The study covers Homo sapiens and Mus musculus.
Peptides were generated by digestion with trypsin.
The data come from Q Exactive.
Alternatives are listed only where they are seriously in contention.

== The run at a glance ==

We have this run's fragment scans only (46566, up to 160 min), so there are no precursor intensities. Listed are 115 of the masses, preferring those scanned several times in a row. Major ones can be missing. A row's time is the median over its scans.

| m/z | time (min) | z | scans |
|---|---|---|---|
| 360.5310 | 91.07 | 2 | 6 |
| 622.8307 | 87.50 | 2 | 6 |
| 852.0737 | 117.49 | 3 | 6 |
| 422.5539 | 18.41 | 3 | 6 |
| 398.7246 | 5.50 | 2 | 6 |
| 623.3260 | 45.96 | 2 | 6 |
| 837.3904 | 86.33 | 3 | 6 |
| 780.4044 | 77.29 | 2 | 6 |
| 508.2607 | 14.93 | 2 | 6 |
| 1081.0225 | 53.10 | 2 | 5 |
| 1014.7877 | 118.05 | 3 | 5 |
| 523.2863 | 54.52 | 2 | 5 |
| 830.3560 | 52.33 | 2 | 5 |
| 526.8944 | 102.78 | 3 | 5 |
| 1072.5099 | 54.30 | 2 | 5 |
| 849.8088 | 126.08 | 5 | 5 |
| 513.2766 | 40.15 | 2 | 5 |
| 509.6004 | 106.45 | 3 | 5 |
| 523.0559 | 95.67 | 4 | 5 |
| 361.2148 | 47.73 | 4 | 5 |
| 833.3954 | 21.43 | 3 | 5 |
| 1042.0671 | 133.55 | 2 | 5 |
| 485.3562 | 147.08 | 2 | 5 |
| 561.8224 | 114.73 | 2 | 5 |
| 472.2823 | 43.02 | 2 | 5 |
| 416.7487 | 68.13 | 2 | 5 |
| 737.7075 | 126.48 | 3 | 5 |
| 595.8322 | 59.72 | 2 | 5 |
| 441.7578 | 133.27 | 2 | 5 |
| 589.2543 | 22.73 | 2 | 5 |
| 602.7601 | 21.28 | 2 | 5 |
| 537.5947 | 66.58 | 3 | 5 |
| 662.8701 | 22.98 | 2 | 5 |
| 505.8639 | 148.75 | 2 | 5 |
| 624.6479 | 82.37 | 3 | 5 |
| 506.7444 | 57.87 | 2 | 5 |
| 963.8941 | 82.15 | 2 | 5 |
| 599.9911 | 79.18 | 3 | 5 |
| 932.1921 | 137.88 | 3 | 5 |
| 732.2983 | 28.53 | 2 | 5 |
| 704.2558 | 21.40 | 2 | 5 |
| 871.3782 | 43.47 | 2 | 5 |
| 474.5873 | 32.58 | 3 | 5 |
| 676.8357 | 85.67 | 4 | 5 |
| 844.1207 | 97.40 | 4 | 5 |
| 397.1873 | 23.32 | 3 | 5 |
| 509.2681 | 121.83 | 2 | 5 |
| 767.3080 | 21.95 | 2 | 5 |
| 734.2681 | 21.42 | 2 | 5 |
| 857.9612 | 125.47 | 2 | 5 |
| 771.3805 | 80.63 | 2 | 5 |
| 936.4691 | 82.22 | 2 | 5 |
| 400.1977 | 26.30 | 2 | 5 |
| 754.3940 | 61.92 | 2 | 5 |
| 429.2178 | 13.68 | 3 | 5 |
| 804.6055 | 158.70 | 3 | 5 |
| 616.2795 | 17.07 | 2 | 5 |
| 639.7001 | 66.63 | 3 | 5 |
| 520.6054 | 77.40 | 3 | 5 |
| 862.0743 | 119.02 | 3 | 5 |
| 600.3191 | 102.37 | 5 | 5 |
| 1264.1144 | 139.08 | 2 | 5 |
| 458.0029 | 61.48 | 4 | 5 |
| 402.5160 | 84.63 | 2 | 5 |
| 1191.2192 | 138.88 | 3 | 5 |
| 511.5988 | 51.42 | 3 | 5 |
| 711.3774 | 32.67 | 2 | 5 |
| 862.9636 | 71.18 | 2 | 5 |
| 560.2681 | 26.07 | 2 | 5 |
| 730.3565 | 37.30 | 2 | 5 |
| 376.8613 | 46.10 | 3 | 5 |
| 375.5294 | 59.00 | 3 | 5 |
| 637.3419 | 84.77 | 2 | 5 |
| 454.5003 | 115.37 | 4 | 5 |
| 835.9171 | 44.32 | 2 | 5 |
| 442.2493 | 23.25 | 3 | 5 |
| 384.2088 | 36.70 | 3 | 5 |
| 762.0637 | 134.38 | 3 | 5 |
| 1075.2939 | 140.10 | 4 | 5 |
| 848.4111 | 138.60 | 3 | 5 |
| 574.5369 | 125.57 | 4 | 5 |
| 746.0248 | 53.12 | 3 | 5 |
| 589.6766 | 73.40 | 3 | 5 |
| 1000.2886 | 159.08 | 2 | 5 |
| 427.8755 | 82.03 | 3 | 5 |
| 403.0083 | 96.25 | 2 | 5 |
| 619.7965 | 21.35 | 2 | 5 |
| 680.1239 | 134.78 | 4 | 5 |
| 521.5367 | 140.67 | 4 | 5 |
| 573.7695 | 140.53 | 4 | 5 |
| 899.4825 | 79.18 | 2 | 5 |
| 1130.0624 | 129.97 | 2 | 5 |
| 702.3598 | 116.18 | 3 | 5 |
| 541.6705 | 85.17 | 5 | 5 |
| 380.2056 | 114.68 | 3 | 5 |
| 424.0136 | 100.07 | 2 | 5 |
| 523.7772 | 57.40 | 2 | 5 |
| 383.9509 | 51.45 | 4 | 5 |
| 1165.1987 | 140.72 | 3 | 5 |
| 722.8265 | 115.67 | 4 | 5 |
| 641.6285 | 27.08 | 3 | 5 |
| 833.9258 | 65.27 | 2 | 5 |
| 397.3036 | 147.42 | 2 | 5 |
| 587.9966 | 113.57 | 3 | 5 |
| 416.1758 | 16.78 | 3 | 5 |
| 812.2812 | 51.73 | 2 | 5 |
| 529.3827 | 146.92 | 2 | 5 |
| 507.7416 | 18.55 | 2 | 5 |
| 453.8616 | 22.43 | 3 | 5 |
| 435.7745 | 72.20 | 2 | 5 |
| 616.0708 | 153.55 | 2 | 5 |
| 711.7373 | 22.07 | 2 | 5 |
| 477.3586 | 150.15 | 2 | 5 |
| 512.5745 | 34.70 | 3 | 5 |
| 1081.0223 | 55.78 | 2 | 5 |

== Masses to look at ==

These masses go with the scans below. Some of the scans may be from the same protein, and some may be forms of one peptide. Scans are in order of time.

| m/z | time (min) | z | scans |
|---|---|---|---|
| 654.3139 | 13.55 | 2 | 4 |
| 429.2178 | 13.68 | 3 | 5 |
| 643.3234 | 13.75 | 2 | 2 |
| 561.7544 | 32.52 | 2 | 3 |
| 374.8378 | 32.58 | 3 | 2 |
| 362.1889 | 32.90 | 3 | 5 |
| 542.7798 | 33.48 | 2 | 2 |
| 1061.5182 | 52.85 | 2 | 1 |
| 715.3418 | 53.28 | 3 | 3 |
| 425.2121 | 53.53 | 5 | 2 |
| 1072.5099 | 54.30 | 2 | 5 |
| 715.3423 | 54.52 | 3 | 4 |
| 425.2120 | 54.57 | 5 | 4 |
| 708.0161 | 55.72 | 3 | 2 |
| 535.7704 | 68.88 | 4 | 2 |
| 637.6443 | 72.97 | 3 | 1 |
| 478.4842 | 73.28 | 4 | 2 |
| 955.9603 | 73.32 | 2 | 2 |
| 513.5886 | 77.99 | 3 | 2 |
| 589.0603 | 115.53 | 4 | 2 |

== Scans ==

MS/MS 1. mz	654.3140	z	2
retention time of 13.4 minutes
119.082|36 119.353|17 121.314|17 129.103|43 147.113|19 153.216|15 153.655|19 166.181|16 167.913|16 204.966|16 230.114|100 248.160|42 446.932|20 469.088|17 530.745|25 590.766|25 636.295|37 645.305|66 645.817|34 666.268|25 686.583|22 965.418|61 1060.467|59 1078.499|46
Fragment matches: 147.113 [y1 +K]; 248.160 [y2 +T]; 965.418 [y8]; 230.114 [b2 +TQ]; 666.268 [b6]; 1060.467 [b9 +HEK]; 129.103 [y1-H2O]; 645.305 [parent-H2O++]
Candidates:
* TQLGEDHEKTK, carrying a sodium ion in place of a proton (+21.982 Da) at an undetermined site: 0.90
Source protein: Clustered mitochondria protein homolog (Cluh, Q5SW19, Mus musculus)

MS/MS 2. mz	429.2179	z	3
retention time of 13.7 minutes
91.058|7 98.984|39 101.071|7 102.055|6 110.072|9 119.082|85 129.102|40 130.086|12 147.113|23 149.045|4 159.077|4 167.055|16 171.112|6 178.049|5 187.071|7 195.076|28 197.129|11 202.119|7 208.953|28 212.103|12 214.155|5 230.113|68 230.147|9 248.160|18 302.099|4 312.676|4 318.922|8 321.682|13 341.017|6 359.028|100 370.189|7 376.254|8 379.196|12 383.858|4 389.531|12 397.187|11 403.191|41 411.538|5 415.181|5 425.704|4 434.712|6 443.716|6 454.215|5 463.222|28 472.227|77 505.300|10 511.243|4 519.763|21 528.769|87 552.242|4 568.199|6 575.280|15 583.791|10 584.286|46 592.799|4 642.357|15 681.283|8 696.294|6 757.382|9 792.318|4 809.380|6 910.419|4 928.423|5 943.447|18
Against scan 1, the neutral mass is about 21.98 Da lighter. Shared peaks include scan 1's b2, y1 and y2. Shifted by that mass: that scan's y8 to 943.447.
Fragment matches: 147.113 [y1 +K]; 248.160 [y2 +T]; 376.254 [y3 +K]; 505.300 [y4 +E]; 642.357 [y5 +H]; 321.682 [y5++]; 757.382 [y6 +D]; 379.196 [y6++]; 443.716 [y7++ +E]; 943.447 [y8 +G]; 472.227 [y8++]; 528.769 [y9++ +L]; 592.799 [y10++ +Q]; 230.113 [b2 +TQ]; 129.102 [y1-H2O]; 130.086 [y1-NH3]; 230.147 [y2-H2O]; 312.676 [y5-H2O++]; 370.189 [y6-H2O++]; 434.712 [y7-H2O++]; 463.222 [y8-H2O++]; 519.763 [y9-H2O++]; 583.791 [y10-H2O++]; 584.286 [y10-NH3++]; 212.103 [b2-H2O]; 202.119 [a2]; 159.077 [int(GE-CO)]; 171.112 [int(LG)]; 187.071 [int(GE)]; 302.099 [int(GED)]; 415.181 [int(LGED)]; 101.071 [Q immonium]; 102.055 [E immonium]; 110.072 [H immonium]
Candidates:
* TQLGEDHEKTK: 0.99
Source protein: Clustered mitochondria protein homolog (Cluh, Q5SW19, Mus musculus)

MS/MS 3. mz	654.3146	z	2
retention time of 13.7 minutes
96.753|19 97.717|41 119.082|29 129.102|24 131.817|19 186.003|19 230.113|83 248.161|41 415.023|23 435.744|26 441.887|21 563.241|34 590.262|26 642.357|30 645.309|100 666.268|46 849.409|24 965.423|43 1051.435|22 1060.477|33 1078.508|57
Fragment matches: 248.161 [y2 +TK]; 642.357 [y5 +HEK]; 965.423 [y8 +GE(na)D]; 1078.508 [y9 +L]; 230.113 [b2 +TQ]; 666.268 [b6]; 1060.477 [b9 +HEK]; 129.102 [y1-H2O]; 645.309 [parent-H2O++]
Candidates:
* TQLGEDHEKTK, carrying a sodium ion in place of a proton (+21.982 Da) at an undetermined site: 0.40
* something unlisted: 0.60
Source protein: Clustered mitochondria protein homolog (Cluh, Q5SW19, Mus musculus), if the peptide is right

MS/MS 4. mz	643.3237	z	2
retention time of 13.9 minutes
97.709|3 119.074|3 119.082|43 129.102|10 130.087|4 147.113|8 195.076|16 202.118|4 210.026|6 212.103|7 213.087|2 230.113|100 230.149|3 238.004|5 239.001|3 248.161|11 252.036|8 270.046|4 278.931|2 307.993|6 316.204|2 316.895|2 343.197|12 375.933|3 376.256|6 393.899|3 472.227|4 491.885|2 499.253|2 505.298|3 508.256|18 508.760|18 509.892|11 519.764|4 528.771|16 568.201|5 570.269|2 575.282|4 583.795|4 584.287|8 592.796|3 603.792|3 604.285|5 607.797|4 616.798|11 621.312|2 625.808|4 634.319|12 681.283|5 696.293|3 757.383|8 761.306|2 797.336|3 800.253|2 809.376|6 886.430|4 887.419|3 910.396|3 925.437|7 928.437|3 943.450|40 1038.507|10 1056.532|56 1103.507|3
The same neutral mass as scan 2, at another charge and at about the same time. Shared peaks include that scan's y2, y3, y4, y6, y8, y8++, y9++ and y10++.
Fragment matches: 147.113 [y1 +K]; 248.161 [y2 +T]; 376.256 [y3 +K]; 505.298 [y4 +E]; 757.383 [y6 +DH]; 886.430 [y7 +E]; 943.450 [y8 +G]; 472.227 [y8++]; 1056.532 [y9 +L]; 528.771 [y9++]; 592.796 [y10++ +Q]; 230.113 [b2 +TQ]; 343.197 [b3 +L]; 910.396 [b8]; 570.269 [b10++ +KT]; 129.102 [y1-H2O]; 130.087 [y1-NH3]; 230.149 [y2-H2O]; 925.437 [y8-H2O]; 519.764 [y9-H2O++]; 583.795 [y10-H2O++]; 584.287 [y10-NH3++]; 212.103 [b2-H2O]; 213.087 [b2-NH3]; 202.118 [a2]; 634.319 [parent-H2O++]
Candidates:
* TQLGEDHEKTK: 0.99
Source protein: Clustered mitochondria protein homolog (Cluh, Q5SW19, Mus musculus)

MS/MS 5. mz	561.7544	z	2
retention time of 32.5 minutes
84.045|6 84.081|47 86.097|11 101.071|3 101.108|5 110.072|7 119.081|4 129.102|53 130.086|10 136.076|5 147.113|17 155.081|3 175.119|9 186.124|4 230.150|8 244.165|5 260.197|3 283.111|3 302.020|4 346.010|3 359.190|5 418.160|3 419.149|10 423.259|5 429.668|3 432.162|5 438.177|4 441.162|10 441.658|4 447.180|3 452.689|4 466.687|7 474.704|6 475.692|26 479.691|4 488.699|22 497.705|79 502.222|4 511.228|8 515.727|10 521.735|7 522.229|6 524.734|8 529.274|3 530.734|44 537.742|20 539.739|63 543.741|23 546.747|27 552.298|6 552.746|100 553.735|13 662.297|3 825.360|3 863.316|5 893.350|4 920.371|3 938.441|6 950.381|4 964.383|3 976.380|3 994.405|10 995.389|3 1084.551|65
Fragment matches: 147.113 [y1 +K]; 260.197 [y2 +L]; 423.259 [y3 +Y]; 552.298 [y4 +E]; 893.350 [y7 +E(ca)SS]; 447.180 [y7++]; 511.228 [y8++ +K]; 230.150 [b2 +TK]; 863.316 [b7]; 432.162 [b7++]; 976.380 [b8 +L]; 488.699 [b8++]; 129.102 [y1-H2O]; 130.086 [y1-NH3]; 438.177 [y7-H2O++]; 502.222 [y8-H2O++]; 479.691 [b8-H2O++]; 552.746 [parent-H2O++]; 84.045 [E-H2O immonium]; 84.081 [K-NH3 immonium]; 86.097 [L/I immonium]; 101.108 [K immonium]; 136.076 [Y immonium]
Candidates:
* TKESSEYLK + a calcium ion in place of two protons (+37.947 Da) (site open): 0.90
Source protein: Clustered mitochondria protein homolog (Cluh, Q5SW19, Mus musculus)

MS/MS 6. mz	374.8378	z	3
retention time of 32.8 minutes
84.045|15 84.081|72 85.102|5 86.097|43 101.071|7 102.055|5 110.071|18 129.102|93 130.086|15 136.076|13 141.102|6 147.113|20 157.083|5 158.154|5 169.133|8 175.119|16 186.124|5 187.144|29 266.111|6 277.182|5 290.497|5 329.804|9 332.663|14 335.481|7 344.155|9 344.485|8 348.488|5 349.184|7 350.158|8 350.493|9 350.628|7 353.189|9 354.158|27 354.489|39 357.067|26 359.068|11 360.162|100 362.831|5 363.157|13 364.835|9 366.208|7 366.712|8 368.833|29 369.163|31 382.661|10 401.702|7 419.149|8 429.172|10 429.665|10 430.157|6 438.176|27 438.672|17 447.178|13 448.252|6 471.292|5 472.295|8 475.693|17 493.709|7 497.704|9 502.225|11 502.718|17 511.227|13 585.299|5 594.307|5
Same neutral mass as scan 5, in a different charge state and at about the same time. A modification may sit on another residue here, which would move the fragments between the two sites. Shared peaks include scan 5's y1, y7++ and y8++.
Fragment matches: 147.113 [y1 +K]; 382.661 [y6++]; 447.178 [y7++ +E]; 511.227 [y8++ +K]; 350.628 [b6++]; 129.102 [y1-H2O]; 130.086 [y1-NH3]; 438.176 [y7-H2O++]; 438.672 [y7-NH3++]; 502.225 [y8-H2O++]; 502.718 [y8-NH3++]; 368.833 [parent-H2O+++]; 369.163 [parent-NH3+++]; 84.045 [E-H2O immonium]; 84.081 [K-NH3 immonium]; 86.097 [L/I immonium]; 102.055 [E immonium]; 136.076 [Y immonium]
Candidates:
* TKESSEYLK with a calcium ion in place of two protons (+37.947 Da); the site is not settled: 0.90
Source protein: Clustered mitochondria protein homolog (Cluh, Q5SW19, Mus musculus)

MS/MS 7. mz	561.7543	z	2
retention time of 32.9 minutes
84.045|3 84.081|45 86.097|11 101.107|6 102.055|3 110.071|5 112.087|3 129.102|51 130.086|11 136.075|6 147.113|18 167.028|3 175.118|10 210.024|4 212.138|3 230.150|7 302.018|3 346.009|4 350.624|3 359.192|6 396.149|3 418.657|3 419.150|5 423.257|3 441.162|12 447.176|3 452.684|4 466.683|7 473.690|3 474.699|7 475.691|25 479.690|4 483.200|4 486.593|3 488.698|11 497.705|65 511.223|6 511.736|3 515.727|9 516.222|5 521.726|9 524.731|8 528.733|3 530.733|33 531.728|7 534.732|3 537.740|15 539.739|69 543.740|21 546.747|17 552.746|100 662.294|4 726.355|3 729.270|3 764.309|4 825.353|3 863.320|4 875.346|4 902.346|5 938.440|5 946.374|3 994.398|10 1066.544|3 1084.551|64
Same precursor as scan 5 and at about the same time. A modification may sit on another residue here, which would move the fragments between the two sites. Shared peaks include scan 5's b2, b7, b8++, y1, y3, y7++ and y8++.
Fragment matches: 147.113 [y1 +K]; 423.257 [y3 +YL]; 764.309 [y6 +SSE(ca)]; 447.176 [y7++ +E]; 511.223 [y8++ +K]; 230.150 [b2 +TK]; 359.192 [b3 +E]; 350.624 [b6++ +SSE(ca)]; 863.320 [b7 +Y]; 488.698 [b8++ +L]; 129.102 [y1-H2O]; 130.086 [y1-NH3]; 875.346 [y7-H2O]; 212.138 [b2-H2O]; 516.222 [b5-NH3]; 479.690 [b8-H2O++]; 552.746 [parent-H2O++]; 84.045 [E-H2O immonium]; 84.081 [K-NH3 immonium]; 86.097 [L/I immonium]; 101.107 [K immonium]; 102.055 [E immonium]; 136.075 [Y immonium]
Candidates:
* TKESSEYLK, carrying a calcium ion in place of two protons (+37.947 Da) at an undetermined site: 0.75
* something unlisted: 0.25
Source protein: Clustered mitochondria protein homolog (Cluh, Q5SW19, Mus musculus), if the peptide is right

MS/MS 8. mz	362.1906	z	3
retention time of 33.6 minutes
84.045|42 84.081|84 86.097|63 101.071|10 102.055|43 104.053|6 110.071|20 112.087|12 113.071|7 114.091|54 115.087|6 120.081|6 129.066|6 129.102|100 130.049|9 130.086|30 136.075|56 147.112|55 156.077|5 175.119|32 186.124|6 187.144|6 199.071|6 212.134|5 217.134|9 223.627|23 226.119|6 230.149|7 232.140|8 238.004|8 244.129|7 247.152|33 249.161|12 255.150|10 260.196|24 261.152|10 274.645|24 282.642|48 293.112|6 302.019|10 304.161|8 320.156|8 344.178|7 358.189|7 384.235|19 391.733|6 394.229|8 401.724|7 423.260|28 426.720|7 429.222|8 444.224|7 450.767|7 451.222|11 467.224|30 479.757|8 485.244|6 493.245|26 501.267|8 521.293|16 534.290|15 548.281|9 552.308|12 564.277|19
Compared with scan 5, this peptide measures about 37.94 Da lighter. The peaks in common include that scan's b2, y1, y2, y3 and y4.
Fragment matches: 147.112 [y1 +K]; 260.196 [y2 +L]; 423.260 [y3 +Y]; 212.134 [y3++]; 552.308 [y4 +E]; 230.149 [b2 +TK]; 129.102 [y1-H2O]; 130.086 [y1-NH3]; 534.290 [y4-H2O]; 84.045 [E-H2O immonium]; 84.081 [K-NH3 immonium]; 86.097 [L/I immonium]; 102.055 [E immonium]; 136.075 [Y immonium]
Candidates:
* TKESSEYLK: 0.98
Source protein: Clustered mitochondria protein homolog (Cluh, Q5SW19, Mus musculus)

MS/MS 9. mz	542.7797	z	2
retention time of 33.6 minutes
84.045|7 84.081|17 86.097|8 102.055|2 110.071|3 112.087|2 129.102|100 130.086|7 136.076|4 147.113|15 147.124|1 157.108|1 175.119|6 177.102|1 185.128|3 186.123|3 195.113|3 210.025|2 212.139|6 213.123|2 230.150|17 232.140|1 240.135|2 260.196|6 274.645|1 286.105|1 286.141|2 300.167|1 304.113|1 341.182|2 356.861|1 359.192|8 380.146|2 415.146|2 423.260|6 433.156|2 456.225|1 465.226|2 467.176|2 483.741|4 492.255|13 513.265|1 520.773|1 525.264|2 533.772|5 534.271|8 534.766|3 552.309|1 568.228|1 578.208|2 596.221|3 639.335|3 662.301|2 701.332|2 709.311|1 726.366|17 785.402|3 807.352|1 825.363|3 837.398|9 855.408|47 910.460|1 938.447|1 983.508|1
Same neutral mass as scan 8, at another charge and at about the same time. The peaks in common include scan 8's b2, y1, y2 and y3.
Fragment matches: 147.113 [y1 +K]; 260.196 [y2 +L]; 423.260 [y3 +Y]; 639.335 [y5 +SE]; 726.366 [y6 +S]; 855.408 [y7 +E]; 983.508 [y8 +K]; 492.255 [y8++]; 230.150 [b2 +TK]; 359.192 [b3 +E]; 662.301 [b6 +SSE]; 825.363 [b7 +Y]; 938.447 [b8 +L]; 129.102 [y1-H2O]; 130.086 [y1-NH3]; 837.398 [y7-H2O]; 483.741 [y8-NH3++]; 212.139 [b2-H2O]; 213.123 [b2-NH3]; 341.182 [b3-H2O]; 807.352 [b7-H2O]; 533.772 [parent-H2O++]; 534.271 [parent-NH3++]; 286.105 [int(ESS-H2O)]; 304.113 [int(ESS)]; 380.146 [int(SEY)]; 433.156 [int(ESSE)]; 467.176 [int(SSEY)]; 84.045 [E-H2O immonium]; 84.081 [K-NH3 immonium]; 86.097 [L/I immonium]; 102.055 [E immonium]; 136.076 [Y immonium]
Candidates:
* TKESSEYLK: 0.99
Source protein: Clustered mitochondria protein homolog (Cluh, Q5SW19, Mus musculus)

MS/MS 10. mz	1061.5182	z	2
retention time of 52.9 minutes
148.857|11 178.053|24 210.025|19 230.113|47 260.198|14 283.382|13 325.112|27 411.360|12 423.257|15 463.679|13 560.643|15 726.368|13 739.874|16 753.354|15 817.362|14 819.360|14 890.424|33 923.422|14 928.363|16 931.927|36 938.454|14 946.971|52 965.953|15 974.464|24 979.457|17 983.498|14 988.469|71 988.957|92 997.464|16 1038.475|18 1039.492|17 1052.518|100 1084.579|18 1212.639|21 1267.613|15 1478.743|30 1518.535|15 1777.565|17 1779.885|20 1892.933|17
Against scan 4, this peptide measures about 836.39 Da heavier. Shared peaks include scan 4's b2. Moved by the same mass, divided by the ion's charge: that scan's b10++ to 988.469 (b17++ here), y1 to 983.498 (y8 here), y3 to 1212.639 (y10 here), y8++ to 890.424 (y15++ here), y9 to 1892.933 (y16 here).
Fragment matches: 260.198 [y2 +LK]; 423.257 [y3 +Y]; 726.368 [y6 +SSE]; 983.498 [y8 +KE]; 1212.639 [y10 +KT]; 1478.743 [y12 +HE]; 739.874 [y12++]; 890.424 [y15++ +GED]; 1892.933 [y16 +L]; 946.971 [y16++]; 230.113 [b2 +TQ]; 1038.475 [b9]; 1267.613 [b11 +TK]; 931.927 [b16++]; 988.469 [b17++ +L]; 938.454 [y16-NH3++]; 923.422 [b16-NH3++]; 979.457 [b17-H2O++]; 1052.518 [parent-H2O++]
Candidates:
* TQLGEDHEKTKESSEYLK: 0.99
Source protein: Clustered mitochondria protein homolog (Cluh, Q5SW19, Mus musculus)

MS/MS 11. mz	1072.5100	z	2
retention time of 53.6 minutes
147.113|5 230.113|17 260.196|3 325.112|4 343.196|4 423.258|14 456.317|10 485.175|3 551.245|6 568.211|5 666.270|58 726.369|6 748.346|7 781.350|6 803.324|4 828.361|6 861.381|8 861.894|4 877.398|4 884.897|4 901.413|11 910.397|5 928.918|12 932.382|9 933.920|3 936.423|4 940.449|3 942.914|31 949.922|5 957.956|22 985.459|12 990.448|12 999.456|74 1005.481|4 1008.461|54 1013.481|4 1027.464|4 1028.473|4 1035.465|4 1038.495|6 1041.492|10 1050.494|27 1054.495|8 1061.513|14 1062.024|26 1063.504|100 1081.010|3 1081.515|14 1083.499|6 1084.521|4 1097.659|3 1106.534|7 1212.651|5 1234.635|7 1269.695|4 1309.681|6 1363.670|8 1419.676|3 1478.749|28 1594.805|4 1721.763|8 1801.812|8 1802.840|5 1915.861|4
Relative to scan 10, this peptide measures about 21.98 Da heavier. The peaks in common include that scan's b2, b9, y2 and y3. Shifted by that mass, divided by the ion's charge: that scan's b16++ to 942.914, b17++ to 999.456, y6 to 748.346, y8 to 1005.481, y10 to 1234.635.
Fragment matches: 147.113 [y1 +K]; 260.196 [y2 +L]; 423.258 [y3 +Y]; 748.346 [y6 +SSE(na)]; 877.398 [y7 +E]; 1005.481 [y8 +K]; 1106.534 [y9 +T]; 1234.635 [y10 +K]; 1363.670 [y11 +E]; 1801.812 [y15]; 901.413 [y15++]; 957.956 [y16++ +L]; 230.113 [b2 +TQ]; 343.196 [b3 +L]; 781.350 [b7]; 910.397 [b8 +E]; 1038.495 [b9 +K]; 1721.763 [b15]; 861.381 [b15++]; 942.914 [b16++ +Y]; 999.456 [b17++ +L]; 1013.481 [y17-NH3++]; 933.920 [b16-H2O++]; 990.448 [b17-H2O++]; 1063.504 [parent-H2O++]
Candidates:
* TQLGEDHEKTKESSEYLK with a sodium ion in place of a proton (+21.982 Da); the site is not settled: 0.90
Source protein: Clustered mitochondria protein homolog (Cluh, Q5SW19, Mus musculus)

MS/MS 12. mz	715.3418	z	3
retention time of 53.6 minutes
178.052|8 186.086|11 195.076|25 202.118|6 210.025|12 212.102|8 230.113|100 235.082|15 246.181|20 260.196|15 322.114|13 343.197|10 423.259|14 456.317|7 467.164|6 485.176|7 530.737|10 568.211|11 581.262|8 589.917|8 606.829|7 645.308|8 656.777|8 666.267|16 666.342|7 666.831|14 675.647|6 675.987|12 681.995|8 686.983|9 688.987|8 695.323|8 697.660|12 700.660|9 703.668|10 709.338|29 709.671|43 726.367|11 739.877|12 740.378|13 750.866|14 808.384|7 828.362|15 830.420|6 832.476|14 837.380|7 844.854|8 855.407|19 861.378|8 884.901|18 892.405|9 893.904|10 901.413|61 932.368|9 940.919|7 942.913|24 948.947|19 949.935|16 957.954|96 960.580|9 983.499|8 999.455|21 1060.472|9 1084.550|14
The same neutral mass as scan 11, in a different charge state and at about the same time. A modification may sit on another residue here, which would move the fragments between the two sites. The peaks in common include that scan's b3, b15++, b16++, b17++, y2, y3, y15++ and y16++.
Fragment matches: 260.196 [y2 +LK]; 423.259 [y3 +Y]; 726.367 [y6 +SSE]; 855.407 [y7 +E]; 983.499 [y8 +K]; 1084.550 [y9 +T]; 606.829 [y10++ +K]; 739.877 [y12++ +HE]; 808.384 [y13++ +D(na)]; 901.413 [y15++ +GE]; 957.954 [y16++ +L]; 230.113 [b2 +TQ]; 343.197 [b3 +L]; 666.267 [b6 +GED(na)]; 932.368 [b8 +HE]; 1060.472 [b9 +K]; 530.737 [b9++]; 581.262 [b10++ +T]; 645.308 [b11++ +K]; 861.378 [b15++]; 942.913 [b16++ +Y]; 999.455 [b17++ +L]; 892.405 [y15-H2O++]; 948.947 [y16-H2O++]; 212.102 [b2-H2O]; 202.118 [a2]; 709.338 [parent-H2O+++]; 709.671 [parent-NH3+++]; 740.378 [y12++ iso1]
Candidates:
* TQLGEDHEKTKESSEYLK + a sodium ion in place of a proton (+21.982 Da) (site open): 0.90
Source protein: Clustered mitochondria protein homolog (Cluh, Q5SW19, Mus musculus)

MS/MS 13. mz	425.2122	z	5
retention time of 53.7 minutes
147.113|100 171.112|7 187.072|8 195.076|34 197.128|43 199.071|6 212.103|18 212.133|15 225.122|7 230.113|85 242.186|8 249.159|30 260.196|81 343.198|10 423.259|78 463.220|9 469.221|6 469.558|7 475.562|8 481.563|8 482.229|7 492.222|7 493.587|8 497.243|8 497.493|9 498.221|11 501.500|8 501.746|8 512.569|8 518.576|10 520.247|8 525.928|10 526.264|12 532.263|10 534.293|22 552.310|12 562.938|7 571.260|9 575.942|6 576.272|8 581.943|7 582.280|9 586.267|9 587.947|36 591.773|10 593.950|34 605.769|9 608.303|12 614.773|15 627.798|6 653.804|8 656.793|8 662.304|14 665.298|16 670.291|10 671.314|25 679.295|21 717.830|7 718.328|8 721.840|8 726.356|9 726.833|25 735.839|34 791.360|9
The same neutral mass as scan 10, at another charge. Recurring here: scan 10's b2, y2 and y3.
Fragment matches: 147.113 [y1 +K]; 260.196 [y2 +L]; 423.259 [y3 +Y]; 212.133 [y3++]; 493.587 [y12+++]; 593.950 [y15+++ +GED]; 230.113 [b2 +TQ]; 343.198 [b3 +L]; 242.186 [y2-H2O]; 534.293 [y4-H2O]; 212.103 [b2-H2O]; 171.112 [int(LG)]; 187.072 [int(GE)]
Candidates:
* TQLGEDHEKTKESSEYLK: 0.90
Source protein: Clustered mitochondria protein homolog (Cluh, Q5SW19, Mus musculus)

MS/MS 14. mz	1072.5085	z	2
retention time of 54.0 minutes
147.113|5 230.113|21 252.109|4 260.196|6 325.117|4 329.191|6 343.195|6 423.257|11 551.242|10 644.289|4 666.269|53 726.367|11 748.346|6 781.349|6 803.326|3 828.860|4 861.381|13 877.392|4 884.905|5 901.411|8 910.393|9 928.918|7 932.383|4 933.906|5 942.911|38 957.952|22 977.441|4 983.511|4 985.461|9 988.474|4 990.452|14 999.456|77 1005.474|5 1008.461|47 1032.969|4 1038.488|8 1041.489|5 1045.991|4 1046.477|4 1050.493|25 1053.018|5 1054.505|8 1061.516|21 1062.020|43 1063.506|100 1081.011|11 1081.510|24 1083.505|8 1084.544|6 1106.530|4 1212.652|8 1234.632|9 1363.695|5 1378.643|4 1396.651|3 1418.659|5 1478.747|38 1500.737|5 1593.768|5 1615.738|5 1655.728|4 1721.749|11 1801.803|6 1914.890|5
Same neutral mass as scan 12, at another charge and at about the same time. A modification may sit on another residue here, which would move the fragments between the two sites. Shared peaks include scan 12's b15++, b16++, b17++, y2, y3, y6, y15++ and y16++.
Fragment matches: 147.113 [y1 +K]; 260.196 [y2 +L]; 423.257 [y3 +Y]; 726.367 [y6 +SSE]; 877.392 [y7 +E(na)]; 1005.474 [y8 +K]; 1106.530 [y9 +T]; 1234.632 [y10 +K]; 1363.695 [y11 +E]; 1500.737 [y12 +H]; 1615.738 [y13 +D]; 1801.803 [y15 +GE]; 901.411 [y15++]; 1914.890 [y16 +L]; 957.952 [y16++]; 230.113 [b2 +TQ]; 343.195 [b3 +L]; 644.289 [b6 +GED]; 781.349 [b7 +H]; 910.393 [b8 +E]; 1038.488 [b9 +K]; 1418.659 [b12 +TKE(na)]; 1721.749 [b15 +SSE]; 861.381 [b15++]; 942.911 [b16++ +Y]; 999.456 [b17++ +L]; 988.474 [y8-NH3]; 933.906 [b16-H2O++]; 990.452 [b17-H2O++]; 1063.506 [parent-H2O++]
Candidates:
* TQLGEDHEKTKESSEYLK with a sodium ion in place of a proton (+21.982 Da) (unlocalised): 0.90
Source protein: Clustered mitochondria protein homolog (Cluh, Q5SW19, Mus musculus)

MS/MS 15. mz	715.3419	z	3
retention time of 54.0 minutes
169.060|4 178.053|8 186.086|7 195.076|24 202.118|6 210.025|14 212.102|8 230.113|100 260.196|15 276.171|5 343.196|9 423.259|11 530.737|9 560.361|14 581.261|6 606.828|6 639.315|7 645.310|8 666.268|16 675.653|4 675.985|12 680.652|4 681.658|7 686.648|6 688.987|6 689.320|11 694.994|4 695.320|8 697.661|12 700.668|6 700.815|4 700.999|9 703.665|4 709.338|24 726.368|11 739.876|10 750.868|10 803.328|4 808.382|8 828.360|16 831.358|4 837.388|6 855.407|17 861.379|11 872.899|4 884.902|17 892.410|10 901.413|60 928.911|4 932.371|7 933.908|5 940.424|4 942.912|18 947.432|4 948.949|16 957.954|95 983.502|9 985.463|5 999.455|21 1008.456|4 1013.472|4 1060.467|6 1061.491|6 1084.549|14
The same precursor as scan 12 and at about the same time. A modification may sit on another residue here, which would move the fragments between the two sites. The peaks in common include that scan's y6, y7, y8, y9, y10++, y12++, y15++ and y16++.
Fragment matches: 260.196 [y2 +LK]; 423.259 [y3 +Y]; 726.368 [y6 +SSE]; 855.407 [y7 +E]; 983.502 [y8 +K]; 1084.549 [y9 +T]; 606.828 [y10++ +K]; 739.876 [y12++ +HE]; 872.899 [y14++ +E(na)D]; 901.413 [y15++ +G]; 957.954 [y16++ +L]; 681.658 [y17+++ +Q]; 230.113 [b2 +TQ]; 343.196 [b3 +L]; 666.268 [b6 +GE(na)D]; 803.328 [b7 +H]; 932.371 [b8 +E]; 1060.467 [b9 +K]; 530.737 [b9++]; 581.261 [b10++ +T]; 645.310 [b11++ +K]; 861.379 [b15++]; 942.912 [b16++ +Y]; 999.455 [b17++ +L]; 892.410 [y15-H2O++]; 948.949 [y16-H2O++]; 1013.472 [y17-NH3++]; 212.102 [b2-H2O]; 933.908 [b16-H2O++]; 202.118 [a2]; 709.338 [parent-H2O+++]
Candidates:
* TQLGEDHEKTKESSEYLK with a sodium ion in place of a proton (+21.982 Da); the site is not settled: 0.90
Source protein: Clustered mitochondria protein homolog (Cluh, Q5SW19, Mus musculus)

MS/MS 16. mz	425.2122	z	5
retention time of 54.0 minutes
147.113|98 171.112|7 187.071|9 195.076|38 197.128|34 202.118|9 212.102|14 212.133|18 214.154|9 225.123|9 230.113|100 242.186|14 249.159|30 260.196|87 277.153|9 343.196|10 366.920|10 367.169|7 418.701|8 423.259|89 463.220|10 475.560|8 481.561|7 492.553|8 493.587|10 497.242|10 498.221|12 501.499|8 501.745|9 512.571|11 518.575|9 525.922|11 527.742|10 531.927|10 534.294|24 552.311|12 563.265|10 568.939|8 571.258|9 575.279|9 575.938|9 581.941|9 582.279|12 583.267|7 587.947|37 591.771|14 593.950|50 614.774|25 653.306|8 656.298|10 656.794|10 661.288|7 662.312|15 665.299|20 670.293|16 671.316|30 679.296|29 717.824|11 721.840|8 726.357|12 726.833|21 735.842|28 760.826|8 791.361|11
The same precursor as scan 13 and at about the same time. The peaks in common include that scan's b2, b3, y1, y2, y3, y3++, y12+++ and y15+++.
Fragment matches: 147.113 [y1 +K]; 260.196 [y2 +L]; 423.259 [y3 +Y]; 212.133 [y3++]; 726.357 [y6 +SSE]; 493.587 [y12+++]; 531.927 [y13+++ +D]; 593.950 [y15+++ +GE]; 230.113 [b2 +TQ]; 343.196 [b3 +L]; 242.186 [y2-H2O]; 534.294 [y4-H2O]; 212.102 [b2-H2O]; 202.118 [a2]; 171.112 [int(LG)]; 187.071 [int(GE)]; 249.159 [int(YL-CO)]; 277.153 [int(YL)]
Candidates:
* TQLGEDHEKTKESSEYLK: 0.99
Source protein: Clustered mitochondria protein homolog (Cluh, Q5SW19, Mus musculus)

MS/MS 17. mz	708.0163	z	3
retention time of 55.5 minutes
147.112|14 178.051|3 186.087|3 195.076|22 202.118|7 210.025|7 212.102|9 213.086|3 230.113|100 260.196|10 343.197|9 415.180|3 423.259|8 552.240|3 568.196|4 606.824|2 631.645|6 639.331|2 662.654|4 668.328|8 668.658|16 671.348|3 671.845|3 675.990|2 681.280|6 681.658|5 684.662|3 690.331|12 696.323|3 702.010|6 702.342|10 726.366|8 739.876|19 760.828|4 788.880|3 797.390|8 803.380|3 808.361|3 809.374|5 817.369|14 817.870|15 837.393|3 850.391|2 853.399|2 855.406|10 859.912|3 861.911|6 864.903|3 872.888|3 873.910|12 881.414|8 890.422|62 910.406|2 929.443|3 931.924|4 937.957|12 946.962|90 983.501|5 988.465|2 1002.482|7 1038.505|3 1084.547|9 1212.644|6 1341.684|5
The same neutral mass as scan 13, in a different charge state, but 2 min later. The peaks in common include that scan's b2, b3, y1, y2 and y3.
Fragment matches: 147.112 [y1 +K]; 260.196 [y2 +L]; 423.259 [y3 +Y]; 639.331 [y5 +SE]; 726.366 [y6 +S]; 855.406 [y7 +E]; 983.501 [y8 +K]; 1084.547 [y9 +T]; 1212.644 [y10 +K]; 606.824 [y10++]; 1341.684 [y11 +E]; 671.348 [y11++]; 739.876 [y12++ +H]; 797.390 [y13++ +D]; 861.911 [y14++ +E]; 890.422 [y15++ +G]; 946.962 [y16++ +L]; 631.645 [y16+++]; 230.113 [b2 +TQ]; 343.197 [b3 +L]; 850.391 [b15++]; 931.924 [b16++ +Y]; 988.465 [b17++ +L]; 837.393 [y7-H2O]; 788.880 [y13-NH3++]; 853.399 [y14-NH3++]; 881.414 [y15-H2O++]; 937.957 [y16-H2O++]; 1002.482 [y17-NH3++]; 212.102 [b2-H2O]; 213.086 [b2-NH3]; 202.118 [a2]; 702.010 [parent-H2O+++]; 702.342 [parent-NH3+++]; 415.180 [int(LGED)]; 671.845 [y11++ iso1]
Candidates:
* TQLGEDHEKTKESSEYLK: 0.99
Source protein: Clustered mitochondria protein homolog (Cluh, Q5SW19, Mus musculus)

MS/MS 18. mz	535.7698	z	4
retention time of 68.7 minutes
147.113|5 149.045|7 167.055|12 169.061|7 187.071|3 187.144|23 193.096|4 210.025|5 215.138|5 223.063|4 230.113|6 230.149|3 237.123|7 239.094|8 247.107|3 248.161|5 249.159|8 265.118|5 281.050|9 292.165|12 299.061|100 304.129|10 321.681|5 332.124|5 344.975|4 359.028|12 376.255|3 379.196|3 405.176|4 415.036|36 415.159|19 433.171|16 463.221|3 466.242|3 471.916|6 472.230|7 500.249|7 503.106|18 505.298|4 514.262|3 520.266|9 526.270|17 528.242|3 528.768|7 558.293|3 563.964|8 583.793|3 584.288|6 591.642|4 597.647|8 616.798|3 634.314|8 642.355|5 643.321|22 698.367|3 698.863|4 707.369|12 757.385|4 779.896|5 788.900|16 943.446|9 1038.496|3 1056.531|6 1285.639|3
Against scan 4, this peptide measures about 854.42 Da heavier. Recurring here: that scan's y2, y3, y4, y6, y8, y8++, y9 and y9++.
Fragment matches: 147.113 [y1 +K]; 248.161 [y2 +T]; 376.255 [y3 +K]; 505.298 [y4 +E]; 642.355 [y5 +H]; 321.681 [y5++]; 757.385 [y6 +D]; 379.196 [y6++]; 943.446 [y8 +GE]; 472.230 [y8++]; 1056.531 [y9 +L]; 528.768 [y9++]; 1285.639 [y11 +TQ]; 643.321 [y11++]; 707.369 [y12++ +K]; 471.916 [y12+++]; 788.900 [y13++ +Y]; 526.270 [y13+++]; 563.964 [y14+++ +I]; 597.647 [y15+++ +T]; 187.071 [b2 +EG]; 230.149 [y2-H2O]; 463.221 [y8-H2O++]; 583.793 [y10-H2O++]; 584.288 [y10-NH3++]; 634.314 [y11-H2O++]; 698.367 [y12-H2O++]; 698.863 [y12-NH3++]; 779.896 [y13-H2O++]; 169.061 [b2-H2O]; 332.124 [b3-H2O]; 433.171 [b4-H2O]
Candidates:
* EGYTIYKTQLGEDHEKTK: 0.99
Source protein: Clustered mitochondria protein homolog (Cluh, Q5SW19, Mus musculus)

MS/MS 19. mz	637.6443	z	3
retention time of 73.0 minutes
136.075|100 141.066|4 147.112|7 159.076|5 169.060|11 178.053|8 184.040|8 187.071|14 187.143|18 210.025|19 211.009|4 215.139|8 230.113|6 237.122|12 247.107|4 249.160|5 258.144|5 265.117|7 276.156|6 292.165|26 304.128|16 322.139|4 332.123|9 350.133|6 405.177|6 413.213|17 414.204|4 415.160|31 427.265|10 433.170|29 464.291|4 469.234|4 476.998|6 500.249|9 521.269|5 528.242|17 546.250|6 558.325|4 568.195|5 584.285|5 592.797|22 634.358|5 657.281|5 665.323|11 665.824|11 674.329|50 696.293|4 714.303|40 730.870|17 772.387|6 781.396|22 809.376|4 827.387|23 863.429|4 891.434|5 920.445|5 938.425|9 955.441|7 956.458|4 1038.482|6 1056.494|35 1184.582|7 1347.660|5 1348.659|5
Compared with scan 18, the neutral mass is about 229.14 Da lighter. The peaks in common include that scan's b2 and y1. Moved by the same mass: scan 18's y4 to 276.156 (y2 here), y5 to 413.213 (y3 here), y6 to 528.242 (y4 here), y8 to 714.303 (y6 here), y9 to 827.387 (y7 here).
Fragment matches: 147.112 [y1 +K]; 276.156 [y2 +E]; 413.213 [y3 +H]; 528.242 [y4 +D]; 657.281 [y5 +E]; 714.303 [y6 +G]; 827.387 [y7 +L]; 955.441 [y8 +Q]; 1056.494 [y9 +T]; 1184.582 [y10 +K]; 592.797 [y10++]; 1347.660 [y11 +Y]; 674.329 [y11++]; 730.870 [y12++ +I]; 781.396 [y13++ +T]; 521.269 [y13+++]; 891.434 [y15++ +GY]; 187.071 [b2 +EG]; 350.133 [b3 +Y]; 258.144 [y2-H2O]; 696.293 [y6-H2O]; 809.376 [y7-H2O]; 938.425 [y8-NH3]; 1038.482 [y9-H2O]; 584.285 [y10-NH3++]; 665.323 [y11-H2O++]; 772.387 [y13-H2O++]; 169.060 [b2-H2O]; 332.123 [b3-H2O]; 433.170 [b4-H2O]; 546.250 [b5-H2O]; 159.076 [a2]; 322.139 [a3]; 187.143 [int(TI-CO)]; 215.139 [int(TI)]; 230.113 [int(TQ)]; 237.122 [int(YT-CO)]; 247.107 [int(YT-H2O)]; 265.117 [int(YT)]; 292.165 [int(YK)]; 136.075 [Y immonium]; 665.824 [y11-H2O++ iso1]; 1348.659 [y11 iso1]
Candidates:
* EGYTIYKTQLGEDHEK: 0.99
Source protein: Clustered mitochondria protein homolog (Cluh, Q5SW19, Mus musculus)

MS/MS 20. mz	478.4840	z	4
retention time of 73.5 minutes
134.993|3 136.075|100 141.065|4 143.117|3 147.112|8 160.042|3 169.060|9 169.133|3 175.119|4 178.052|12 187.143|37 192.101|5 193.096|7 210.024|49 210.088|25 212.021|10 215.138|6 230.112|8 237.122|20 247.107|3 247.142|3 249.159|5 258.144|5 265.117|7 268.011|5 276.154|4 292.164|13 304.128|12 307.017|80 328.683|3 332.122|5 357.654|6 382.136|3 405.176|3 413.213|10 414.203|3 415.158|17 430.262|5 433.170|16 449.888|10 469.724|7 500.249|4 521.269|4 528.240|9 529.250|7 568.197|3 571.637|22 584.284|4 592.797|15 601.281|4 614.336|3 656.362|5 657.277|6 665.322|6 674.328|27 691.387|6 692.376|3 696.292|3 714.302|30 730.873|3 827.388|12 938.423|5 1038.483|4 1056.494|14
Same neutral mass as scan 19, in a different charge state and at about the same time. Shared peaks include that scan's y5, y6, y7, y9, y10++, y11++, y12++ and y13+++.
Fragment matches: 147.112 [y1 +K]; 276.154 [y2 +E]; 413.213 [y3 +H]; 528.240 [y4 +D]; 657.277 [y5 +E]; 714.302 [y6 +G]; 357.654 [y6++]; 827.388 [y7 +L]; 1056.494 [y9 +TQ]; 592.797 [y10++ +K]; 674.328 [y11++ +Y]; 449.888 [y11+++]; 730.873 [y12++ +I]; 521.269 [y13+++ +T]; 258.144 [y2-H2O]; 696.292 [y6-H2O]; 938.423 [y8-NH3]; 1038.483 [y9-H2O]; 584.284 [y10-NH3++]; 665.322 [y11-H2O++]; 169.060 [b2-H2O]; 332.122 [b3-H2O]; 433.170 [b4-H2O]; 187.143 [int(TI-CO)]; 215.138 [int(TI)]; 230.112 [int(TQ)]; 237.122 [int(YT-CO)]; 247.107 [int(YT-H2O)]; 265.117 [int(YT)]; 292.164 [int(YK)]; 382.136 [int(EDH)]; 136.075 [Y immonium]
Candidates:
* EGYTIYKTQLGEDHEK: 0.99
Source protein: Clustered mitochondria protein homolog (Cluh, Q5SW19, Mus musculus)

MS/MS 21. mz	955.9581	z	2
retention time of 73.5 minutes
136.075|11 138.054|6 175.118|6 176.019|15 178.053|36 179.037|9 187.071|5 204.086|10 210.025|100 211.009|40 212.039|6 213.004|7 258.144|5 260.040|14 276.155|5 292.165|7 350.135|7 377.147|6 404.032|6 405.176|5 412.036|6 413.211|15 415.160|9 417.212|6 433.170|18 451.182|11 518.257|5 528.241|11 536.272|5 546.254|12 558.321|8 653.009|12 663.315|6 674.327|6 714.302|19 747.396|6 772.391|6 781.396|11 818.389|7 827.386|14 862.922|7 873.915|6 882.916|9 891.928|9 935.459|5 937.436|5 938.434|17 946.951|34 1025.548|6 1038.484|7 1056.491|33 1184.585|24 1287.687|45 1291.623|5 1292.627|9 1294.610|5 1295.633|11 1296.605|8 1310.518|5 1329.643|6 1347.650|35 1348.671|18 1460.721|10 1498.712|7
The same neutral mass as scan 20, at another charge and at about the same time. Shared peaks include that scan's y2, y3, y4, y6, y7, y9 and y11++.
Fragment matches: 276.155 [y2 +EK]; 413.211 [y3 +H]; 528.241 [y4 +D]; 714.302 [y6 +GE]; 827.386 [y7 +L]; 1056.491 [y9 +TQ]; 1184.585 [y10 +K]; 1347.650 [y11 +Y]; 674.327 [y11++]; 1460.721 [y12 +I]; 781.396 [y13++ +T]; 862.922 [y14++ +Y]; 187.071 [b2 +EG]; 350.135 [b3 +Y]; 451.182 [b4 +T]; 1498.712 [b13]; 818.389 [b14++ +H]; 882.916 [b15++ +E]; 258.144 [y2-H2O]; 937.436 [y8-H2O]; 1038.484 [y9-H2O]; 1329.643 [y11-H2O]; 772.391 [y13-H2O++]; 433.170 [b4-H2O]; 546.254 [b5-H2O]; 946.951 [parent-H2O++]; 292.165 [int(YK)]; 136.075 [Y immonium]
Candidates:
* EGYTIYKTQLGEDHEK: 0.99
Source protein: Clustered mitochondria protein homolog (Cluh, Q5SW19, Mus musculus)

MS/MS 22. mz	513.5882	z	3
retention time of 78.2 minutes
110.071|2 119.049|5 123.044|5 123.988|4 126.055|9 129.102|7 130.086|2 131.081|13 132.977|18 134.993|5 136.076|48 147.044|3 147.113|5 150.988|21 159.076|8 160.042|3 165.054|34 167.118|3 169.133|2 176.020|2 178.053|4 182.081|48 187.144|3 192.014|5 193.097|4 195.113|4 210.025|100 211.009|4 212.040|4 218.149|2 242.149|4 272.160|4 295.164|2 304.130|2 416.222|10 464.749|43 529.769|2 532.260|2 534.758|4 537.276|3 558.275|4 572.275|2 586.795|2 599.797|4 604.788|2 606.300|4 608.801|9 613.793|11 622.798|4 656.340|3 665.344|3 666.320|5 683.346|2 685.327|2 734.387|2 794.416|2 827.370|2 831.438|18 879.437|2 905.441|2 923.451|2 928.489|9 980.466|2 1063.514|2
Fragment matches: 182.081 [y1 +Y]; 295.164 [y2 +I]; 159.076 [b2 +SA]; 272.160 [b3 +L]; 537.276 [b5 +QH]; 666.320 [b6 +E]; 794.416 [b7 +K]; 923.451 [b8 +E]; 572.275 [b10++ +GY]; 622.798 [b11++ +T]; 905.441 [b8-H2O]; 613.793 [b11-H2O++]; 131.081 [a2]; 110.071 [H immonium]; 136.076 [Y immonium]
Candidates:
* SALQHEKEGYTIY: 0.99
Source protein: Clustered mitochondria protein homolog (Cluh, Q5SW19, Mus musculus)

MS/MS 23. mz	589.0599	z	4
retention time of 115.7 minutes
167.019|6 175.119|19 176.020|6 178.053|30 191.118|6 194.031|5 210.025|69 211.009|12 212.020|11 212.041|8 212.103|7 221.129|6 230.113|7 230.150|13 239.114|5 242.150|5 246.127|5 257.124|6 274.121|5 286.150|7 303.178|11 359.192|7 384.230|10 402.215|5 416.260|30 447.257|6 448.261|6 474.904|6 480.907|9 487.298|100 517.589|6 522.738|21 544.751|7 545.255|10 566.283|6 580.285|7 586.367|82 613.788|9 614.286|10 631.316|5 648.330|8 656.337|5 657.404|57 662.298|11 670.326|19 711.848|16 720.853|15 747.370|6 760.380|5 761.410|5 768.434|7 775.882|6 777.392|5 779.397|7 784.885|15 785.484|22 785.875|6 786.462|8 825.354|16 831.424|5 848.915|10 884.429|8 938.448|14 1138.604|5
Against scan 9, this peptide measures about 1268.67 Da heavier. The peaks in common include that scan's b2, b3, b6, b7 and b8.
Fragment matches: 175.119 [y1 +R]; 303.178 [y2 +Q]; 416.260 [y3 +L]; 487.298 [y4 +A]; 586.367 [y5 +V]; 657.404 [y6 +A]; 230.150 [b2 +TK]; 359.192 [b3 +E]; 662.298 [b6 +SSE]; 825.354 [b7 +Y]; 938.448 [b8 +L]; 613.788 [b10++ +KC(cam)]; 670.326 [b11++ +L]; 720.853 [b12++ +T]; 480.907 [b12+++]; 784.885 [b13++ +Q]; 848.915 [b14++ +Q]; 566.283 [b14+++]; 884.429 [b15++ +A]; 286.150 [y2-NH3]; 768.434 [y7-NH3]; 711.848 [b12-H2O++]; 775.882 [b13-H2O++]; 212.103 [int(TQ-H2O)]; 230.113 [int(TQ)]; 242.150 [int(LQ)]; 246.127 [int(C(cam)L-CO)]; 257.124 [int(QQ)]; 274.121 [int(C(cam)L)]; 402.215 [int(LKC(cam))]; 614.286 [b10++ iso1]
Candidates:
* TKESSEYLKC(cam)LTQQAVALQR: 0.99
Source protein: Clustered mitochondria protein homolog (Cluh, Q5SW19, Mus musculus)

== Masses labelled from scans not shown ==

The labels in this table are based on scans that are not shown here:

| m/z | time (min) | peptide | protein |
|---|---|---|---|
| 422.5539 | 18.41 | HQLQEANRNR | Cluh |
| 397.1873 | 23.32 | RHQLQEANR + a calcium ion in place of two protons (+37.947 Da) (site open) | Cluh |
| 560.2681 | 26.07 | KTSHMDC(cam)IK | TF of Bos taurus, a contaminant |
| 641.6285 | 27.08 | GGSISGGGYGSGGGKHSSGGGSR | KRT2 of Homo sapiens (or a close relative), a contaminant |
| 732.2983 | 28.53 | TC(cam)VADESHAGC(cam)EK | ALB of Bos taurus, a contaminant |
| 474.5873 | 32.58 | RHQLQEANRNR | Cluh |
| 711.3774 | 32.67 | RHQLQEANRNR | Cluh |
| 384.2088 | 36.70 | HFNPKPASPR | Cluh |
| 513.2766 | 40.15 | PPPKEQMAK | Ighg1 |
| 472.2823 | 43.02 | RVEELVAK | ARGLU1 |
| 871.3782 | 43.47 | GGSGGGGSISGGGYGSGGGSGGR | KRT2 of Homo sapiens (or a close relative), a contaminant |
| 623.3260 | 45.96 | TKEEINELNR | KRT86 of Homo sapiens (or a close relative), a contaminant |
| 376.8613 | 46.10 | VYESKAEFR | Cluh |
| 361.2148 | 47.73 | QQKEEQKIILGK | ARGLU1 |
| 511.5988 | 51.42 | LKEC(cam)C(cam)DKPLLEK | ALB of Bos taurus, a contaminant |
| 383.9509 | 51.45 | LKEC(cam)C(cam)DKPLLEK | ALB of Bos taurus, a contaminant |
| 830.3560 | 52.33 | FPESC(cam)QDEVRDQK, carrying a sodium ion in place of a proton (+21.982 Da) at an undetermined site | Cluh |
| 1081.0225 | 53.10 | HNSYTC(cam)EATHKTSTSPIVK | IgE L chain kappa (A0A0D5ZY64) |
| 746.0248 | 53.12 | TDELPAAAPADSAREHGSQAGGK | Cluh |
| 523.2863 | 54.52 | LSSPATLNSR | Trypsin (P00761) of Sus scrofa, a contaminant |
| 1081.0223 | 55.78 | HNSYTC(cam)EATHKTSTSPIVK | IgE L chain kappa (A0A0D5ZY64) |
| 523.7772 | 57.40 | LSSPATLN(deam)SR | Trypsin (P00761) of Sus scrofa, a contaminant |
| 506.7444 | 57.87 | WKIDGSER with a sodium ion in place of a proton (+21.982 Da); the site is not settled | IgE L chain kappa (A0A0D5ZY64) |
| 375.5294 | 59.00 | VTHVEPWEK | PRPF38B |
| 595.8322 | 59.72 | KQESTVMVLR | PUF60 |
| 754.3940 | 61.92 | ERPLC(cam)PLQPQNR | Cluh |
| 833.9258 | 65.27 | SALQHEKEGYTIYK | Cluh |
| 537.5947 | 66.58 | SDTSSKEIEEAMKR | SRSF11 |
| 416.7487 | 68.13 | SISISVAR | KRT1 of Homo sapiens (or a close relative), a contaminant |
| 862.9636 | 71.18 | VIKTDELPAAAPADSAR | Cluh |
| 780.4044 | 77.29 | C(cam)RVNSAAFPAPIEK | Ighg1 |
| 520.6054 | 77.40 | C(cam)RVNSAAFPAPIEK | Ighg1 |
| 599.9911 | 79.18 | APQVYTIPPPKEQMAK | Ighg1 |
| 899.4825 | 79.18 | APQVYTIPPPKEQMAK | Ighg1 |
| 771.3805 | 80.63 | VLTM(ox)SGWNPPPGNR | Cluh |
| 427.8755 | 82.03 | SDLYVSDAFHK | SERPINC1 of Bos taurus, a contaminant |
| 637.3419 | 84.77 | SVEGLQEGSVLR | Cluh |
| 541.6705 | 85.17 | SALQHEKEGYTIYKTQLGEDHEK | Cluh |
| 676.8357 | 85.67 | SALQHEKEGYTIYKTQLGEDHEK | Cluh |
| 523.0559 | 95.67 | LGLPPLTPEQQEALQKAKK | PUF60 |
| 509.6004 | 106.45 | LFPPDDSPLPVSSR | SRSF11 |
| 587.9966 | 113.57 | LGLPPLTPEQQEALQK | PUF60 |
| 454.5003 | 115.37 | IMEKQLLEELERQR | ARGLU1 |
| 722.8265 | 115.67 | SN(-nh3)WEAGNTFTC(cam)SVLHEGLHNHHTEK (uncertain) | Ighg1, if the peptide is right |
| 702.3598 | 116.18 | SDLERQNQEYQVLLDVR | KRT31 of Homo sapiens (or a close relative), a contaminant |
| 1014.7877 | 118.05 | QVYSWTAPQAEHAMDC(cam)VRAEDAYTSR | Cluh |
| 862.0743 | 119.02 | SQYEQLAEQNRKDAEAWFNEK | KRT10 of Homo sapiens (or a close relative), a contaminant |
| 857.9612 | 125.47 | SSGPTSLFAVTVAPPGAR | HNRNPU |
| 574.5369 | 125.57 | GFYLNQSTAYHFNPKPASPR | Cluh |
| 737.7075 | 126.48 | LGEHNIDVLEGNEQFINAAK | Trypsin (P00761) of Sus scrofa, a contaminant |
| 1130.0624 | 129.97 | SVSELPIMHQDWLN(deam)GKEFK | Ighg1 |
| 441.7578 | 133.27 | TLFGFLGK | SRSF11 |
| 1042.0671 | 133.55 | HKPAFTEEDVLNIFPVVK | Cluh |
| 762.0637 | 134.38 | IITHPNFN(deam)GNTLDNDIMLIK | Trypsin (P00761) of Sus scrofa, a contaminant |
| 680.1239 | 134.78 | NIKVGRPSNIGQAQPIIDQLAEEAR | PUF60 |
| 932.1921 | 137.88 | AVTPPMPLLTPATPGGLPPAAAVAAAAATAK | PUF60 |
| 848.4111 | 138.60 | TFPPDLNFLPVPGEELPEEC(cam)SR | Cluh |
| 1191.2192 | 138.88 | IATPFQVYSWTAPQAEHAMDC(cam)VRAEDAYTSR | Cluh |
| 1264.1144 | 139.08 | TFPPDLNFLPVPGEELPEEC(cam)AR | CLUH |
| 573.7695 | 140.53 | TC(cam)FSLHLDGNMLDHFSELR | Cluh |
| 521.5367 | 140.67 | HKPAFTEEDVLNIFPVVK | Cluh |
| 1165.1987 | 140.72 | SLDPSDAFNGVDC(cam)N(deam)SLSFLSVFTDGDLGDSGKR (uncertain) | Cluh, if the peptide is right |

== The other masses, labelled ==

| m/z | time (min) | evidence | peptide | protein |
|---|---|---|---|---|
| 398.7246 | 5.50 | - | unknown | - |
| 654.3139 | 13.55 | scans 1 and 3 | TQLGEDHEKTK with a sodium ion in place of a proton (+21.982 Da); the site is not settled | Cluh |
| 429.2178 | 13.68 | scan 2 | TQLGEDHEKTK | Cluh |
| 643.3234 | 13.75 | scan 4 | TQLGEDHEKTK | Cluh |
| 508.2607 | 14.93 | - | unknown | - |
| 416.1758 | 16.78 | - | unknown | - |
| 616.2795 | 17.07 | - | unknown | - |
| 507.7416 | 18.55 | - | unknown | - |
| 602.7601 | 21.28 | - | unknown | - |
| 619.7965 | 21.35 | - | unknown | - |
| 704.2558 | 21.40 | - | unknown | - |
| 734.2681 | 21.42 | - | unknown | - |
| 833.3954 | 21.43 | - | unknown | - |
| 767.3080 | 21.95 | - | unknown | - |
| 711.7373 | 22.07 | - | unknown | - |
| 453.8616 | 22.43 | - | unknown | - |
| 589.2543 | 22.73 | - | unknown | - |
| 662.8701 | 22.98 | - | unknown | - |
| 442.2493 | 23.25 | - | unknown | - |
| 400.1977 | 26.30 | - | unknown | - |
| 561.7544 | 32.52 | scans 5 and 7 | TKESSEYLK with a calcium ion in place of two protons (+37.947 Da) (unlocalised) | Cluh |
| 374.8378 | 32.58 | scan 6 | TKESSEYLK plus a calcium ion in place of two protons (+37.947 Da), site not determined | Cluh |
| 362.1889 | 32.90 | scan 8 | TKESSEYLK | Cluh |
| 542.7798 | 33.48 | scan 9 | TKESSEYLK | Cluh |
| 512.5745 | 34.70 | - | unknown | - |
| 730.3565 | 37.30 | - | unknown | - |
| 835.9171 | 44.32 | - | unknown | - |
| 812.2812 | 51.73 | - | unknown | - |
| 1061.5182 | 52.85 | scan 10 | TQLGEDHEKTKESSEYLK | Cluh |
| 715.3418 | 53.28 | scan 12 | TQLGEDHEKTKESSEYLK and a sodium ion in place of a proton (+21.982 Da), position not fixed by the fragments | Cluh |
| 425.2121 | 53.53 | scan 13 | TQLGEDHEKTKESSEYLK | Cluh |
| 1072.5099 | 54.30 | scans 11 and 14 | TQLGEDHEKTKESSEYLK + a sodium ion in place of a proton (+21.982 Da) (site open) | Cluh |
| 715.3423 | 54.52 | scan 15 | TQLGEDHEKTKESSEYLK + a sodium ion in place of a proton (+21.982 Da) (site open) | Cluh |
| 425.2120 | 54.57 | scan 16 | TQLGEDHEKTKESSEYLK | Cluh |
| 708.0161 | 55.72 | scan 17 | TQLGEDHEKTKESSEYLK | Cluh |
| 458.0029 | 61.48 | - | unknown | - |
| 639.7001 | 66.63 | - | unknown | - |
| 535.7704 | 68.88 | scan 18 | EGYTIYKTQLGEDHEKTK | Cluh |
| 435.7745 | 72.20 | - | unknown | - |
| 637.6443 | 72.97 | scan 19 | EGYTIYKTQLGEDHEK | Cluh |
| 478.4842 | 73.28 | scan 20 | EGYTIYKTQLGEDHEK | Cluh |
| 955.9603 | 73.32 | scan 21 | EGYTIYKTQLGEDHEK | Cluh |
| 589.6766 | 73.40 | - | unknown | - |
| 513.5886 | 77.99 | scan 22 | SALQHEKEGYTIY | Cluh |
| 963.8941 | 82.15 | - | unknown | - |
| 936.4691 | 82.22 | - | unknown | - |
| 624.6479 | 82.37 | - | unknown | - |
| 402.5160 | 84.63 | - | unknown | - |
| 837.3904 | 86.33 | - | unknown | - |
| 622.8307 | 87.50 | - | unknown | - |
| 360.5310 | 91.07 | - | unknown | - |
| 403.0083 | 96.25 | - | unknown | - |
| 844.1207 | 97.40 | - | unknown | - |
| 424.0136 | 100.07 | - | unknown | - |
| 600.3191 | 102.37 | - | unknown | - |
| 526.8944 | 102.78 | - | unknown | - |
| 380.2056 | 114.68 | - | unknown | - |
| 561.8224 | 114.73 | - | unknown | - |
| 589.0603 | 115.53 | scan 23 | TKESSEYLKC(cam)LTQQAVALQR | Cluh |
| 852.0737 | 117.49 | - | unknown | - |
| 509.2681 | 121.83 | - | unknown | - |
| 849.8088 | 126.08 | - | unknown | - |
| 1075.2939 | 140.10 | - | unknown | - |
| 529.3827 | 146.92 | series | likely a PEG-type polymer or detergent, one of a series 44.026 Da apart in neutral mass | - |
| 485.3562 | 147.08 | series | likely a PEG-type polymer or detergent, one of a series 44.026 Da apart in neutral mass | - |
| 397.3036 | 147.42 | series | likely a PEG-type polymer or detergent, one of a series 44.026 Da apart in neutral mass | - |
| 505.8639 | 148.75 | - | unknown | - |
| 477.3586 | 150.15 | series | likely a PEG-type polymer or detergent, one of a series 44.026 Da apart in neutral mass | - |
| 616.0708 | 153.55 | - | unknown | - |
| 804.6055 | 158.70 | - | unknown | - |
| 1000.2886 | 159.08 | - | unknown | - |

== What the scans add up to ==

- Scans 1, 2, 4, 5, 6, 8, 9, 10, 11, 12, 13, 14, 15, 16, 17, 18, 19, 20, 21, 22 and 23: 7 peptides of Clustered mitochondria protein homolog (Cluh, Q5SW19, Mus musculus). These scans cover residues 1166-1208 of its 1315 residues. Scans 3 and 7 may belong here too.